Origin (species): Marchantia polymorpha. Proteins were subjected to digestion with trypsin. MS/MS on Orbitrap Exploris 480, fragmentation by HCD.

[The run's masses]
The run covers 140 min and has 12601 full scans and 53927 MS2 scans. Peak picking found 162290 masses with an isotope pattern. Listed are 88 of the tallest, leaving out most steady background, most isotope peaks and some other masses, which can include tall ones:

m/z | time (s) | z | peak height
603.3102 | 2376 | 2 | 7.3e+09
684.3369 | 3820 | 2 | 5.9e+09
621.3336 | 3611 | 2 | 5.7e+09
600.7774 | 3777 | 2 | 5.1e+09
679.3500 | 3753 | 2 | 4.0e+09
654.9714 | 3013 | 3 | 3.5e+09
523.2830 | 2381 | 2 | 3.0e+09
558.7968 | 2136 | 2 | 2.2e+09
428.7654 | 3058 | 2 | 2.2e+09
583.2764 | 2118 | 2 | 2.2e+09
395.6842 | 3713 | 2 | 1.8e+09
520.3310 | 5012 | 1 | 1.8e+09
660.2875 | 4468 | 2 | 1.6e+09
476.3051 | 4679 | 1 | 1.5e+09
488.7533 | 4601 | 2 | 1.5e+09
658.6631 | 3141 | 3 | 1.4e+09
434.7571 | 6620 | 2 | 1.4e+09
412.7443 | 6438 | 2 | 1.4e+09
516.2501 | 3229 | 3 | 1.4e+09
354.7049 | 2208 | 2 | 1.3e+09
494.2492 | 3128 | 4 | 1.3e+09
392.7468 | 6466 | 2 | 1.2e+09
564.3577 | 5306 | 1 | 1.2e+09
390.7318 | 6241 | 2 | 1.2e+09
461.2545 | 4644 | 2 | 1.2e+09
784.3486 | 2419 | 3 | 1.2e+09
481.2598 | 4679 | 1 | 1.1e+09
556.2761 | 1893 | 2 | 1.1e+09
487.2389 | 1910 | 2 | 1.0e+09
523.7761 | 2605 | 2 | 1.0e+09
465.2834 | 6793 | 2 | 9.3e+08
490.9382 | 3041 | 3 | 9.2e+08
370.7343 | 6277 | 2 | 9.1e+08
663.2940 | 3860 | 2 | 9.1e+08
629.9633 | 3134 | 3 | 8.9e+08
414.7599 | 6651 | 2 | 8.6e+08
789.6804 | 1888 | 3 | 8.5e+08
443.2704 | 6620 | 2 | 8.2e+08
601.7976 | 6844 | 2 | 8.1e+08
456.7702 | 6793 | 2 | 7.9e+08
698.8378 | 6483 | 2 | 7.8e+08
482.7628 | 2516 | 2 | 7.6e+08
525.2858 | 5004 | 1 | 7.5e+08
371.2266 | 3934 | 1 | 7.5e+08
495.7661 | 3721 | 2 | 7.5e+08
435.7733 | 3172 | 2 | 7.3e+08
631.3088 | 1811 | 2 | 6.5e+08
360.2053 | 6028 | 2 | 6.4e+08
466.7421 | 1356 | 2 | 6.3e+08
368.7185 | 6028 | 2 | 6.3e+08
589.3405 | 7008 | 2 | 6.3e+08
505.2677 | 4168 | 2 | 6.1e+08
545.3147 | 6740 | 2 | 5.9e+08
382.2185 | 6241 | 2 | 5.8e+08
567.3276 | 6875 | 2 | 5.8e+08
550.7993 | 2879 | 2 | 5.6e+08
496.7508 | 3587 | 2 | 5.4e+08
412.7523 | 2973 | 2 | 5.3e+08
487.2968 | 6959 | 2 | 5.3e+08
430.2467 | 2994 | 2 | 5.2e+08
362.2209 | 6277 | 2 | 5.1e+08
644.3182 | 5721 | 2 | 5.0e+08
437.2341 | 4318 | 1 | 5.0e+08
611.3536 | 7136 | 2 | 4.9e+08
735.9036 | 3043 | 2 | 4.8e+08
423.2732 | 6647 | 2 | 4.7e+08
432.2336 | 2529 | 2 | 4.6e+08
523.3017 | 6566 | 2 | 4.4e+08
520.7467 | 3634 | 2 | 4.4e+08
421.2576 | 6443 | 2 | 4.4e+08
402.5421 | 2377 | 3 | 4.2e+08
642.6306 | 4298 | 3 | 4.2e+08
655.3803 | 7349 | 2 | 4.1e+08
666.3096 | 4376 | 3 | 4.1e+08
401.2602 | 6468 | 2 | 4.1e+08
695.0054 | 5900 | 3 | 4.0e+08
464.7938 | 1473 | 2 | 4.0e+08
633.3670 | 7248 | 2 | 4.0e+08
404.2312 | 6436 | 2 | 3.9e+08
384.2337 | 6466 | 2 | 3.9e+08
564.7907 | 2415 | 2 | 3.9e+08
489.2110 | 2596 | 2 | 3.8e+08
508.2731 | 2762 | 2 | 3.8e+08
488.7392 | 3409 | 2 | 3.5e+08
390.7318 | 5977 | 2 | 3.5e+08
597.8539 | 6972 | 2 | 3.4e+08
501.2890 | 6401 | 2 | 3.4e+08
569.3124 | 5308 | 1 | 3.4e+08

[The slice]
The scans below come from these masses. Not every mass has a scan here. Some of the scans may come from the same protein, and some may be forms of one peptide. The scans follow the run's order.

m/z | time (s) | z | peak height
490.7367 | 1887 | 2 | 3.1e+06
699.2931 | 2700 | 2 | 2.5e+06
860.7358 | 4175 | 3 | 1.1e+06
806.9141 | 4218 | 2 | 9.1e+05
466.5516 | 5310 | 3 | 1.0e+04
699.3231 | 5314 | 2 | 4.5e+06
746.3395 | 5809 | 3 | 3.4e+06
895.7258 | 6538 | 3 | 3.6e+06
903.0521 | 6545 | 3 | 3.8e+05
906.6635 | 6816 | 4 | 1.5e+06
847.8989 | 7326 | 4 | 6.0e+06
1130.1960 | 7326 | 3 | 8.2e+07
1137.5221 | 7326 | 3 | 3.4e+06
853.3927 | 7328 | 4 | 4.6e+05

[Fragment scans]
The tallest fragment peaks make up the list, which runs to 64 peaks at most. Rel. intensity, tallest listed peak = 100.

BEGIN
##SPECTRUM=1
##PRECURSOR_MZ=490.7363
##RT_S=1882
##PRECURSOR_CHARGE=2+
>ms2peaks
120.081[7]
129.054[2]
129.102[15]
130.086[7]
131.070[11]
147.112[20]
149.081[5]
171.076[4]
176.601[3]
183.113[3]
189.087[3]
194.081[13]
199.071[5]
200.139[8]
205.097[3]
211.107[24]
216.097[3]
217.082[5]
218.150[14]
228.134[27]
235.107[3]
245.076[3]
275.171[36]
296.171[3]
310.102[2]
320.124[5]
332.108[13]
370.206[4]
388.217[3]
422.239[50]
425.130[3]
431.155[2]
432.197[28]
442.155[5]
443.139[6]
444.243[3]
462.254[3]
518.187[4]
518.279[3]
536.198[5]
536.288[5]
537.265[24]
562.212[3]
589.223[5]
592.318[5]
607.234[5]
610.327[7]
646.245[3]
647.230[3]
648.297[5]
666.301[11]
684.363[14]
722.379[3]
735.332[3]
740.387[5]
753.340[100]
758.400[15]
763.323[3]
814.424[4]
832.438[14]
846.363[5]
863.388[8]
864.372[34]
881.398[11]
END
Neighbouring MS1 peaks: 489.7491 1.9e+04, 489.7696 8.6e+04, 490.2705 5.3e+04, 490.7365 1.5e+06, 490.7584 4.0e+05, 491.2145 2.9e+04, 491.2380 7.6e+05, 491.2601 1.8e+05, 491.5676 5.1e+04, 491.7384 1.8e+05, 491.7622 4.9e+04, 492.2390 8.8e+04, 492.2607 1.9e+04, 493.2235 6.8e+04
Top candidate: VQSEDFGAK
Estimated confidence: 99%
Assigned peaks:
120.08: immonium F
129.10: y1-H2O
130.09: y1-NH3
147.11: y1
189.09: int(SE-CO)
199.07: int(SE-H2O)
200.14: a2
205.10: int(FG)
211.11: b2-NH3
216.10: int(QS)
217.08: int(SE)
218.15: y2
228.13: b2
245.08: int(ED)
275.17: y3
320.12: int(DFG)
332.11: int(SED)
422.24: y4
432.20: y8-H2O++
537.27: y5
648.30: y6-H2O
735.33: y7-H2O
753.34: y7
763.32: b7
863.39: y8-H2O
864.37: y8-NH3
881.40: y8

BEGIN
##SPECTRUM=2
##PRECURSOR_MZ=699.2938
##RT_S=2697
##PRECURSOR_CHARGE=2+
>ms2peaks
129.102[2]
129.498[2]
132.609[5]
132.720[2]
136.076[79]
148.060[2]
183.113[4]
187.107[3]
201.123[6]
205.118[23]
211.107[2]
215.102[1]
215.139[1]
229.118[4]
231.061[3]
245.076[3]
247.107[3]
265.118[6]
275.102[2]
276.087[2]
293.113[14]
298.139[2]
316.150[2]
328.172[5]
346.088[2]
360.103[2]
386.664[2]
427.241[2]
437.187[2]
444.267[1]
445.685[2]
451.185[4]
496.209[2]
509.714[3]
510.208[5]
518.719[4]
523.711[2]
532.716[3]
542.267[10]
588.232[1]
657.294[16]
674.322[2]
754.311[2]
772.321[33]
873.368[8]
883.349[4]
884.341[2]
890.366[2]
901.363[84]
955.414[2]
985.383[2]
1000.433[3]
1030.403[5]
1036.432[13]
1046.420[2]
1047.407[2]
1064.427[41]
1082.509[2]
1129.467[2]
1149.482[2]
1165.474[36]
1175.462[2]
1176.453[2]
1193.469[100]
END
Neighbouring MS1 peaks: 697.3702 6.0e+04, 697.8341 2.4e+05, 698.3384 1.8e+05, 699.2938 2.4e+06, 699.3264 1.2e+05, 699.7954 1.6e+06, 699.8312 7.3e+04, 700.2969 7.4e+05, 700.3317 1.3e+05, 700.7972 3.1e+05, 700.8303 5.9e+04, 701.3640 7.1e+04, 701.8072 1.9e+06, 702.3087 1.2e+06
Top candidate: GNRVDDDEYEVS
Estimated confidence: 99%
Assigned peaks:
136.08: immonium Y
187.11: y2-H2O
201.12: int(EV-CO)
205.12: y2
211.11: int(EV-H2O)
215.10: int(VD)
229.12: int(EV)
231.06: int(DD)
245.08: int(DE)
265.12: int(EY-CO)
275.10: int(EY-H2O)
293.11: int(EY)
316.15: y3-H2O
328.17: b3
346.09: int(DDD)
360.10: int(DDE)
386.66: b7++
427.24: b4
451.19: b8++
523.71: b9-H2O++
532.72: b9++
542.27: b5
588.23: b10-H2O++
657.29: b6
754.31: b7-H2O
772.32: b7
873.37: a8
883.35: b8-H2O
884.34: b8-NH3
901.36: b8
1036.43: a9
1046.42: b9-H2O
1047.41: b9-NH3
1064.43: b9
1165.47: a10
1175.46: b10-H2O
1193.47: b10

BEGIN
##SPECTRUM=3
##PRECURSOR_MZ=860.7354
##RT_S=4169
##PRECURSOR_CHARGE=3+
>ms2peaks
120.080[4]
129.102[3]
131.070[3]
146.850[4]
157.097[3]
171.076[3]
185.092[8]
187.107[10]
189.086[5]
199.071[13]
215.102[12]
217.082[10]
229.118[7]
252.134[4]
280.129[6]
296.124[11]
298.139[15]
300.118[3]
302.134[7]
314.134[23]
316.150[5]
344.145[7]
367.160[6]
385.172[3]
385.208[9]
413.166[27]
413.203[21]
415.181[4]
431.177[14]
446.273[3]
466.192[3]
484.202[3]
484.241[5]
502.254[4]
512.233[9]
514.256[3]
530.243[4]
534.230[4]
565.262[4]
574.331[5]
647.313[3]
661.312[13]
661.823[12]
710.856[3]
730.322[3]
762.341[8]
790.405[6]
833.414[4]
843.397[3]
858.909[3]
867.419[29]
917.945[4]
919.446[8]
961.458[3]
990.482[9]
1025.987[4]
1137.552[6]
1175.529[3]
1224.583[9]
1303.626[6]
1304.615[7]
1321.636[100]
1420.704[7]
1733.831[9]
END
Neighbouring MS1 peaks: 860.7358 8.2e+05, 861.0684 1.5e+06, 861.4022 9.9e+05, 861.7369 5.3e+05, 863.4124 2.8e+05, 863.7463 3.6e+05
Top candidate: ESVDVESTPSEVPSFAEESGAGNKK
Estimated confidence: 99%
Assigned peaks:
120.08: immonium F
129.10: y1-H2O
157.10: int(PS-CO)
185.09: int(PS)
187.11: int(SV)
189.09: a2
199.07: b2-H2O
215.10: int(VD)
217.08: b2
229.12: int(VE)
296.12: int(PSE-H2O)
298.14: b3-H2O
302.13: int(SVD)
314.13: int(PSE)
316.15: b3
344.15: int(DVE)
413.17: b4-H2O
413.20: int(PSEV)
415.18: int(ESTP)
431.18: b4
446.27: y4
502.25: a5
512.23: b5-H2O
530.24: b5
574.33: y6
710.86: y14++
790.41: y8
858.91: y17-NH3++
867.42: y17++
917.95: y18++
919.45: y9
961.46: y19++
990.48: y10
1025.99: y20++
1137.55: y11
1224.58: y12
1303.63: y13-H2O
1304.62: y13-NH3
1321.64: y13
1420.70: y14
1733.83: y17

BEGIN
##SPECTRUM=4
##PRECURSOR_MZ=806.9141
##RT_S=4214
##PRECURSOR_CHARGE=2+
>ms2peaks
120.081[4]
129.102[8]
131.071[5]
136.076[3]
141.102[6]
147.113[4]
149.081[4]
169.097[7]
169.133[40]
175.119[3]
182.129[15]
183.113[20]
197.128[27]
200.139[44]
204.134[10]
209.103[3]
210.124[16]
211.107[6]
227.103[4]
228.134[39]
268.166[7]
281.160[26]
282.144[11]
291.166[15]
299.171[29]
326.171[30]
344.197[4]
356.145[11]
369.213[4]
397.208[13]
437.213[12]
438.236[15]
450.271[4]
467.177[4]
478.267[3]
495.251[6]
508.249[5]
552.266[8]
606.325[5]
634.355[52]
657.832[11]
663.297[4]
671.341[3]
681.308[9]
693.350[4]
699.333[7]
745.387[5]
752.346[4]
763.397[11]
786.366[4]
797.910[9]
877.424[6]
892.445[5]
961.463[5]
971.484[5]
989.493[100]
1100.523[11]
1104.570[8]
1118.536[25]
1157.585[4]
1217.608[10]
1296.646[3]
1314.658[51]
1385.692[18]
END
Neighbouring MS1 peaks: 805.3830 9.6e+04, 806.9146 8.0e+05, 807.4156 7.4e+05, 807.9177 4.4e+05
Top candidate: QVAPVEPEEPVFSGK
Estimated confidence: 99%
Assigned peaks:
120.08: immonium F
129.10: y1-H2O
141.10: int(AP-CO)
147.11: y1
169.10: int(AP)
169.13: int(PV-CO)
197.13: int(PV)
200.14: a2
204.13: y2
210.12: b2-H2O
211.11: b2-NH3
227.10: int(EP)
228.13: b2
268.17: int(VAP)
281.16: b3-H2O
282.14: b3-NH3
291.17: y3
299.17: b3
326.17: int(PVE)
344.20: int(PVF)
356.15: int(EPE)
397.21: int(APVE)
438.24: y4
478.27: b5-NH3
495.25: y9++
552.27: int(PVEPE)
606.33: b6-H2O
634.36: y6
657.83: y12++
681.31: int(PVEPEE)
693.35: y13++
699.33: int(PEEPVF)
745.39: y7-H2O
763.40: y7
797.91: precursor-H2O++
892.45: y8
961.46: b9-H2O
971.48: y9-H2O
989.49: y9
1100.52: y10-H2O
1118.54: y10
1157.59: b11-H2O
1217.61: y11
1296.65: y12-H2O
1314.66: y12
1385.69: y13

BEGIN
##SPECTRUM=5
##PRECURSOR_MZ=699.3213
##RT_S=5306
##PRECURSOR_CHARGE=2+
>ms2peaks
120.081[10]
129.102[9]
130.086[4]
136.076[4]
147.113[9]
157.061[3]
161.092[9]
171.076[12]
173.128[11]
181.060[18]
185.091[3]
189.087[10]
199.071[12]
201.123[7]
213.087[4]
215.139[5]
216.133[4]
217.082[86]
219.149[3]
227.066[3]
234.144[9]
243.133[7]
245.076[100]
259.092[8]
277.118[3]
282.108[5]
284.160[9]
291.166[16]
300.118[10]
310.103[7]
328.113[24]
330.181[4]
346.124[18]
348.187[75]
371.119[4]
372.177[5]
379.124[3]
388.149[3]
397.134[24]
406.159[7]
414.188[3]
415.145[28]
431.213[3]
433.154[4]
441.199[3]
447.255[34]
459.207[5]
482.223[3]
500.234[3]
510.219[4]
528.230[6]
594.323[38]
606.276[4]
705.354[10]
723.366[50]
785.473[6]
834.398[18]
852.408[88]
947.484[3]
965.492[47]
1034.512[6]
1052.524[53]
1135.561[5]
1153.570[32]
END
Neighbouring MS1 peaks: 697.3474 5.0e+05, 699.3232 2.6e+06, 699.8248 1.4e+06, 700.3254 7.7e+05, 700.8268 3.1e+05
Top candidate: DETSLEEFVGGSK
Estimated confidence: 99%
Assigned peaks:
120.08: immonium F
129.10: y1-H2O
130.09: y1-NH3
147.11: y1
161.09: int(TS-CO)
171.08: int(TS-H2O)
173.13: int(SL-CO)
189.09: int(TS)
201.12: int(SL)
215.14: int(LE-CO)
216.13: y2-H2O
217.08: a2
227.07: b2-H2O
234.14: y2
243.13: int(LE)
245.08: b2
259.09: int(EE)
277.12: int(EF)
291.17: y3
328.11: b3-H2O
346.12: b3
348.19: y4
372.18: int(LEE)
388.15: int(EEF-H2O)
406.16: int(EEF)
415.15: b4-H2O
431.21: int(ETSL)
433.15: b4
447.26: y5
459.21: int(SLEE)
528.23: b5-H2O
594.32: y6
705.35: y7-H2O
723.37: y7
834.40: y8-H2O
852.41: y8
947.48: y9-H2O
965.49: y9
1034.51: y10-H2O
1052.52: y10
1135.56: y11-H2O
1153.57: y11

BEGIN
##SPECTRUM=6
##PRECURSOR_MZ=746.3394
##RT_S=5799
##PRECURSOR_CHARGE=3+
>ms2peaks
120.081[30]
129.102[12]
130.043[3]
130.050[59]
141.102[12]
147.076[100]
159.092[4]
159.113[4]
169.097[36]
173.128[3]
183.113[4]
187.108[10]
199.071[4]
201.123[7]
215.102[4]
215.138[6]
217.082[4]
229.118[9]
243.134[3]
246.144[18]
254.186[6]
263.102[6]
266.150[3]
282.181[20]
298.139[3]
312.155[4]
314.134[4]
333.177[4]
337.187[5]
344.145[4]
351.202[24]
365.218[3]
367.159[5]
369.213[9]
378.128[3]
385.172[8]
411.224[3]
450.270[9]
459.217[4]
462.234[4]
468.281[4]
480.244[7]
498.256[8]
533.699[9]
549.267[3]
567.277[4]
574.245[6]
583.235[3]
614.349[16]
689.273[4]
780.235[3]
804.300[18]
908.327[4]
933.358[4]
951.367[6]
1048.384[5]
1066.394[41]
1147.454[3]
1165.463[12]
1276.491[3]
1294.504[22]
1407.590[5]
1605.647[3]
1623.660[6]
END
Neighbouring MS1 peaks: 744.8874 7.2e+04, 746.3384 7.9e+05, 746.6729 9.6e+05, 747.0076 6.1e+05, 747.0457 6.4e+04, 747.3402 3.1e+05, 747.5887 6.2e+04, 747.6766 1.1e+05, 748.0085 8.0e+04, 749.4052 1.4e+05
Top candidate: GTKGDDDDFDVEISEPAISVQ
Estimated confidence: 99%
Assigned peaks:
120.08: immonium F
130.05: y1-NH3
141.10: int(PA-CO)
147.08: y1
159.11: int(SV-CO)
169.10: int(PA)
173.13: int(IS-CO)
183.11: int(IS-H2O)
187.11: int(SV)
199.07: int(SE-H2O)
201.12: int(IS)
215.10: int(DV)
215.14: int(EI-CO)
217.08: int(SE)
229.12: y2-NH3
243.13: int(EI)
246.14: y2
263.10: int(DF)
282.18: int(PAI)
298.14: int(EPA)
314.13: int(SEP)
333.18: y3
344.15: int(DVE)
369.21: int(PAIS)
378.13: int(DDF)
385.17: int(SEPA)
411.22: int(EPAI)
459.22: b5
468.28: int(PAISV)
533.70: b10++
574.25: b6
583.24: b11++
614.35: y6
689.27: b7
804.30: b8
933.36: b9-H2O
951.37: b9
1048.38: b10-H2O
1066.39: b10
1147.45: b11-H2O
1165.46: b11
1276.49: b12-H2O
1294.50: b12
1407.59: b13
1605.65: b15-H2O
1623.66: b15

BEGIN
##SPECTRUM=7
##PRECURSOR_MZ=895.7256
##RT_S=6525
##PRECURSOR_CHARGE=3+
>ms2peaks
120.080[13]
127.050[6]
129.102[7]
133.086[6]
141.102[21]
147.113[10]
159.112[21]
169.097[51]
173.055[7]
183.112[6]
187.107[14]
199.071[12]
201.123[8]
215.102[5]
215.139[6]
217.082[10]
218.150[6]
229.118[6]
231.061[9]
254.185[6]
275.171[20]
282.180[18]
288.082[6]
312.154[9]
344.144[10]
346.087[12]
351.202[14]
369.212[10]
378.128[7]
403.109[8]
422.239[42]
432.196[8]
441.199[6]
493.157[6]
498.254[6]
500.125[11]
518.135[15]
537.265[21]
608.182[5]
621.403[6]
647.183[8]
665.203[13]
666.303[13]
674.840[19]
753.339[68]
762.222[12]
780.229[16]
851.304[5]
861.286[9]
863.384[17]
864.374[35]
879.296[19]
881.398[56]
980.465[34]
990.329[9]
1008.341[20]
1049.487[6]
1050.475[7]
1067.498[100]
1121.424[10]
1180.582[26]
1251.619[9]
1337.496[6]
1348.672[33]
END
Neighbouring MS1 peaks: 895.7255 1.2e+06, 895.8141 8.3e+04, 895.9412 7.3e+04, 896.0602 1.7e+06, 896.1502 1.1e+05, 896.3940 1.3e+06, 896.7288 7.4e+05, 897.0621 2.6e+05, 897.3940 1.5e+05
Compared with scan 1, this peptide measures about 1704.70 Da heavier. Shared peaks include scan 1's y1, y2, y3, y4, y5, y7 and y8.
Top candidate: GDDDDFDVEISEPAISVQSEDFGAK
Estimated confidence: 99%
Assigned peaks:
120.08: immonium F
129.10: y1-H2O
141.10: int(PA-CO)
147.11: y1
159.11: int(SV-CO)
169.10: int(PA)
173.06: b2
187.11: int(SV)
199.07: int(SE-H2O)
201.12: y2-NH3
215.10: int(DV)
217.08: int(SE)
218.15: y2
229.12: int(VE)
231.06: int(DD)
275.17: y3
282.18: int(PAI)
288.08: b3
344.14: int(DVE)
346.09: int(DDD)
369.21: int(PAIS)
378.13: int(DDF)
403.11: b4
422.24: y4
432.20: y8-H2O++
441.20: y8++
493.16: int(DDDF)
500.13: b5-H2O
518.14: b5
537.27: y5
665.20: b6
666.30: y6
674.84: y13++
753.34: y7
762.22: b7-H2O
780.23: b7
851.30: a8
861.29: b8-H2O
863.38: y8-H2O
864.37: y8-NH3
879.30: b8
881.40: y8
980.47: y9
990.33: b9-H2O
1008.34: b9
1049.49: y10-H2O
1050.48: y10-NH3
1067.50: y10
1121.42: b10
1180.58: y11
1251.62: y12
1337.50: b12
1348.67: y13

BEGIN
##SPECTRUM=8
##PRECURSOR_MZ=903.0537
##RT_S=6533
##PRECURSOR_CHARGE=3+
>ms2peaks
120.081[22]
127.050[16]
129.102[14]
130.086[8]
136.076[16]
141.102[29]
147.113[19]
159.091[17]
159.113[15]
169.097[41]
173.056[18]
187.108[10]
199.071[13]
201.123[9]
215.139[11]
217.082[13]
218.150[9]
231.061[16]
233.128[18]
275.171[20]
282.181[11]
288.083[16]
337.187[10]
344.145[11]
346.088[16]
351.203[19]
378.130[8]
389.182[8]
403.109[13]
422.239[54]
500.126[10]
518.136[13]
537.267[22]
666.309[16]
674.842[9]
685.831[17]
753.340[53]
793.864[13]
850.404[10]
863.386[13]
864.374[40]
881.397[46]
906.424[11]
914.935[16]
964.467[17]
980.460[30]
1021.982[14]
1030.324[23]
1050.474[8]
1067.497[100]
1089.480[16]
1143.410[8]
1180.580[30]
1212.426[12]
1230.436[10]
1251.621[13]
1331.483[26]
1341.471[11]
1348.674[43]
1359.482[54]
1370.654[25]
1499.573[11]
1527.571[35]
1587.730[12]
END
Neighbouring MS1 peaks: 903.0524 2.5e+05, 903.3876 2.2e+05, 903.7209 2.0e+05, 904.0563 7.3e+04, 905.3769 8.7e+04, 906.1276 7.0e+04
Relative to scan 7, the neutral mass is about 21.98 Da heavier. The peaks in common include that scan's y7, y8, y9, y10, y11, y12, y13 and y13++. Moved by the same mass: that scan's b12 to 1359.48.
Top candidate: GDDDDFDVEISEPAISVQSEDFGAK plus a sodium ion in place of a proton (+21.982 Da), site not determined
Estimated confidence: 90%
Assigned peaks:
120.08: immonium F
129.10: y1-H2O
130.09: y1-NH3
141.10: int(PA-CO)
147.11: y1
159.11: int(SV-CO)
169.10: int(PA)
173.06: b2
187.11: int(SV)
199.07: int(SE-H2O)
201.12: y2-NH3
217.08: int(SE)
218.15: y2
231.06: int(DD)
275.17: y3
282.18: int(PAI)
288.08: b3
344.15: int(DVE)
346.09: int(DDD)
378.13: int(DDF)
403.11: b4
422.24: y4
500.13: b5-H2O
518.14: b5
537.27: y5
666.31: y6
674.84: y13++
753.34: y7
793.86: y15++
850.40: y16++
863.39: y8-H2O
864.37: y8-NH3
881.40: y8
906.42: y17-NH3++
914.94: y17++
964.47: y18++
980.46: y9
1021.98: y19++
1050.47: y10-NH3
1067.50: y10
1180.58: y11
1251.62: y12
1331.48: a12
1341.47: b12-H2O
1348.67: y13
1359.48: b12
1499.57: a14
1527.57: b14

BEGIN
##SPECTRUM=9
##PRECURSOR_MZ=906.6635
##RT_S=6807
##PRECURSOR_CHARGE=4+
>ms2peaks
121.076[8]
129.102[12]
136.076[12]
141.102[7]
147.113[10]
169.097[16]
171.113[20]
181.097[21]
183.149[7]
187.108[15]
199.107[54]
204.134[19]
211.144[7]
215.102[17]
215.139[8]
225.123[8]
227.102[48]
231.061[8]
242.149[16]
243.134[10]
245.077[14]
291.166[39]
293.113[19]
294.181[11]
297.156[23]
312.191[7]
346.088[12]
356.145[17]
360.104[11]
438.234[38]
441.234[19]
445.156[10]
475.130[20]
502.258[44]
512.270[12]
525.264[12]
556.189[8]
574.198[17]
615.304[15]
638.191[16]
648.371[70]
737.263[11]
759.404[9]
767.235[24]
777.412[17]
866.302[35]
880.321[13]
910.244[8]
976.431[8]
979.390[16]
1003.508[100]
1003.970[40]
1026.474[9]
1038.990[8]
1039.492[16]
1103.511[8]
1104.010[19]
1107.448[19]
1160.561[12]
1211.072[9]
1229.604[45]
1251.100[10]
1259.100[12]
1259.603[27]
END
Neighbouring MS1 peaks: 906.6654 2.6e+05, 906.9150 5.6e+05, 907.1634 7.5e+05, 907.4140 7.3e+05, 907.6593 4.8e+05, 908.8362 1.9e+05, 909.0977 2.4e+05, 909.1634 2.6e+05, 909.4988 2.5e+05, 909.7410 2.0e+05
Top candidate: VDDDEYELQPTIEAPAQLDETPEPEEPIFSGK with a sodium ion in place of a proton (+21.982 Da) (unlocalised)
Estimated confidence: 90%
Assigned peaks:
129.10: y1-H2O
136.08: immonium Y
141.10: int(AP-CO)
147.11: y1
169.10: int(AP)
171.11: int(PT-CO)
181.10: int(PT-H2O)
183.15: int(PI-CO)
187.11: a2
199.11: int(PT)
204.13: y2
211.14: int(PI)
215.10: b2
215.14: int(TI)
225.12: int(EL-H2O)
227.10: int(PE)
231.06: int(DD)
242.15: int(LQ)
243.13: int(EL)
245.08: int(DE)
291.17: y3
293.11: int(EY)
294.18: int(PTI-H2O)
297.16: int(PAQ)
312.19: int(PTI)
346.09: int(DDD)
356.15: int(EPE)
360.10: int(DDE)
438.23: y4
441.23: int(PTIE)
445.16: b4
475.13: int(DDDE)
502.26: y9++
512.27: int(PTIEA)
556.19: b5-H2O
574.20: b5
615.30: y11++
648.37: y6
737.26: b6
759.40: y7-H2O
777.41: y7
866.30: b7
979.39: b8
1003.51: y9
1038.99: y19++
1039.49: y19++ 13C
1103.51: y20++
1104.01: y20++ 13C
1107.45: b9
1229.60: y11
1259.10: y23++
1259.60: y23++ 13C

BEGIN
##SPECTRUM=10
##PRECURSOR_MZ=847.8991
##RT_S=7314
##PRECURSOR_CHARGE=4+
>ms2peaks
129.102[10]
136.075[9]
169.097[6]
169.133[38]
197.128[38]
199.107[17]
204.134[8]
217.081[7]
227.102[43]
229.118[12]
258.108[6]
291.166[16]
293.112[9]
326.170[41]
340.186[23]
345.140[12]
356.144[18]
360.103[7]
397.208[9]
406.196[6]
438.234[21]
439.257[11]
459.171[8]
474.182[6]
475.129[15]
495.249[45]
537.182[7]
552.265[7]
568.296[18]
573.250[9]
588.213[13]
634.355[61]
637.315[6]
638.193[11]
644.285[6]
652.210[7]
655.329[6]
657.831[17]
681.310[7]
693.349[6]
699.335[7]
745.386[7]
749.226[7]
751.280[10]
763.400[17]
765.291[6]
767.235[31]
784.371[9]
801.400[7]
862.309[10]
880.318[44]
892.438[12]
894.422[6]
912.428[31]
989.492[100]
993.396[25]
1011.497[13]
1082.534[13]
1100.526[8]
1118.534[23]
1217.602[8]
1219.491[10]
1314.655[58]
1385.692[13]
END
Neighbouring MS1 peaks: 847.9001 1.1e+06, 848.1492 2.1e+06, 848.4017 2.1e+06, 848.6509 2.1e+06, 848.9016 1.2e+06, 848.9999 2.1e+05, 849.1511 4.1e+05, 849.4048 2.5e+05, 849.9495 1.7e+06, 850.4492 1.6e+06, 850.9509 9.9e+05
Compared with scan 4, this peptide measures about 1775.75 Da heavier. Shared peaks include that scan's y9, y9++, y10, y11, y12, y12++, y13 and y13++.
Top candidate: IDDDEYEIPELVESEQVAPVEPEEPVFSGK
Estimated confidence: 99%
Assigned peaks:
129.10: y1-H2O
136.08: immonium Y
169.10: int(AP)
169.13: int(PV-CO)
197.13: int(PV)
199.11: int(PE-CO)
204.13: y2
217.08: int(ES)
227.10: int(PE)
229.12: b2
258.11: int(EQ)
291.17: y3
293.11: int(EY)
326.17: int(PVE)
340.19: int(EIP)
345.14: int(SEQ)
356.14: int(EPE)
360.10: int(DDE)
397.21: int(APVE)
406.20: int(YEI)
438.23: y4
439.26: int(PELV)
459.17: b4
474.18: int(ESEQ)
475.13: int(DDDE)
495.25: y9++
537.18: int(DEYE)
552.27: int(PVEPE)
568.30: int(PELVE)
588.21: b5
634.36: y6
655.33: int(PELVES)
657.83: y12++
681.31: int(PVEPEE)
693.35: y13++
699.34: int(PEEPVF)
745.39: y7-H2O
751.28: b6
763.40: y7
862.31: b7-H2O
880.32: b7
892.44: y8
989.49: y9
993.40: b8
1100.53: y10-H2O
1118.53: y10
1217.60: y11
1219.49: b10
1314.66: y12
1385.69: y13

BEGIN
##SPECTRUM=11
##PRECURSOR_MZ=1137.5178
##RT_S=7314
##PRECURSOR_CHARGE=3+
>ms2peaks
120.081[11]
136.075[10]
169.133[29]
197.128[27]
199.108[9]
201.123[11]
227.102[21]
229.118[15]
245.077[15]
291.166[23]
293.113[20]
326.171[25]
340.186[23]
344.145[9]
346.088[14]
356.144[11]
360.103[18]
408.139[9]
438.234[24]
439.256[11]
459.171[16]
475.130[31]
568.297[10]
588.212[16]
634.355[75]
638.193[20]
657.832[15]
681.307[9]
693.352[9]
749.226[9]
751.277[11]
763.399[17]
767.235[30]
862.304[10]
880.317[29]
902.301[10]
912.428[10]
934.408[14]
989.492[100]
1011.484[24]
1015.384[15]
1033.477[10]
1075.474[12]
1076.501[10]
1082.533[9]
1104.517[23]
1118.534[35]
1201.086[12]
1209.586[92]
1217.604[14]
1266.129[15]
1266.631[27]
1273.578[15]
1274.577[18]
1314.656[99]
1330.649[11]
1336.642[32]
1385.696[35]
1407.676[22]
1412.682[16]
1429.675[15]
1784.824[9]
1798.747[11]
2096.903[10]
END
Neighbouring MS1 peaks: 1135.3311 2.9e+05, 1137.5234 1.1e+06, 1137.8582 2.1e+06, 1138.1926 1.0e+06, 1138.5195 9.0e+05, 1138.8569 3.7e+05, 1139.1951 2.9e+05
Relative to scan 10, this peptide measures about 21.96 Da heavier. Recurring here: scan 10's y7, y9, y10, y11, y12, y12++, y13 and y13++.
Top candidate: IDDDEYEIPELVESEQVAPVEPEEPVFSGK plus a sodium ion in place of a proton (+21.982 Da), site not determined
Estimated confidence: 90%
Assigned peaks:
120.08: immonium F
136.08: immonium Y
169.13: int(PV-CO)
197.13: int(PV)
199.11: int(PE-CO)
201.12: a2
227.10: int(PE)
229.12: b2
245.08: int(DE)
291.17: y3
293.11: int(EY)
326.17: int(PVE)
340.19: int(EIP)
344.15: b3
346.09: int(DDD)
356.14: int(EPE)
360.10: int(DDE)
408.14: int(DEY)
438.23: y4
439.26: int(PELV)
459.17: b4
475.13: int(DDDE)
568.30: int(PELVE)
588.21: b5
634.36: y6
657.83: y12++
681.31: int(PVEPEE)
693.35: y13++
751.28: b6
763.40: y7
862.30: b7-H2O
880.32: b7
989.49: y9
1118.53: y10
1209.59: y22++
1217.60: y11
1266.13: y23++
1266.63: y23++ 13C
1314.66: y12
1330.65: y24++
1385.70: y13
1798.75: b15
2096.90: b18

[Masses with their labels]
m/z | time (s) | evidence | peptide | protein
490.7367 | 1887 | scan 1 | VQSEDFGAK | Eukaryotic translation initiation factor 5B (A0A176VVP8)
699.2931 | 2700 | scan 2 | GNRVDDDEYEVS | Eukaryotic translation initiation factor 5B (A0A176VVP8)
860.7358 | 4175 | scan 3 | ESVDVESTPSEVPSFAEESGAGNKK | Eukaryotic translation initiation factor 5B (A0A176VVP8)
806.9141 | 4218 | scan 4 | QVAPVEPEEPVFSGK | Eukaryotic translation initiation factor 5B (A0A176VVP8)
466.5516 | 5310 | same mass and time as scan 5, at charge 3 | DETSLEEFVGGSK | Eukaryotic translation initiation factor 5B (A0A176VVP8)
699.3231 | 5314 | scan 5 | DETSLEEFVGGSK | Eukaryotic translation initiation factor 5B (A0A176VVP8)
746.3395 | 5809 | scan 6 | GTKGDDDDFDVEISEPAISVQ | Eukaryotic translation initiation factor 5B (A0A176VVP8)
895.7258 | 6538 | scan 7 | GDDDDFDVEISEPAISVQSEDFGAK | Eukaryotic translation initiation factor 5B (A0A176VVP8)
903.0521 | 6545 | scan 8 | GDDDDFDVEISEPAISVQSEDFGAK with a sodium ion in place of a proton (+21.982 Da); the site is not settled | Eukaryotic translation initiation factor 5B (A0A176VVP8)
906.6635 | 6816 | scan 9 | VDDDEYELQPTIEAPAQLDETPEPEEPIFSGK with a sodium ion in place of a proton (+21.982 Da); the site is not settled | Eukaryotic translation initiation factor 5B (A0A176VVP8)
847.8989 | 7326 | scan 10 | IDDDEYEIPELVESEQVAPVEPEEPVFSGK | Eukaryotic translation initiation factor 5B (A0A176VVP8)
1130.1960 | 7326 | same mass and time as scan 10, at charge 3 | IDDDEYEIPELVESEQVAPVEPEEPVFSGK | Eukaryotic translation initiation factor 5B (A0A176VVP8)
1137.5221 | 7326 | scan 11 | IDDDEYEIPELVESEQVAPVEPEEPVFSGK with a sodium ion in place of a proton (+21.982 Da) (unlocalised) | Eukaryotic translation initiation factor 5B (A0A176VVP8)
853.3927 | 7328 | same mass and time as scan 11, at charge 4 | IDDDEYEIPELVESEQVAPVEPEEPVFSGK and a sodium ion in place of a proton (+21.982 Da), position not fixed by the fragments | Eukaryotic translation initiation factor 5B (A0A176VVP8)

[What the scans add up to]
- Scans 1, 2, 3, 4, 5, 6, 7, 8, 9, 10 and 11: 9 peptides of Eukaryotic translation initiation factor 5B (AXG93_4242s1090, A0A176VVP8). These scans cover residues 106-118, 128-164, 172-199, 212-241 and 254-285 of its 1601 residues.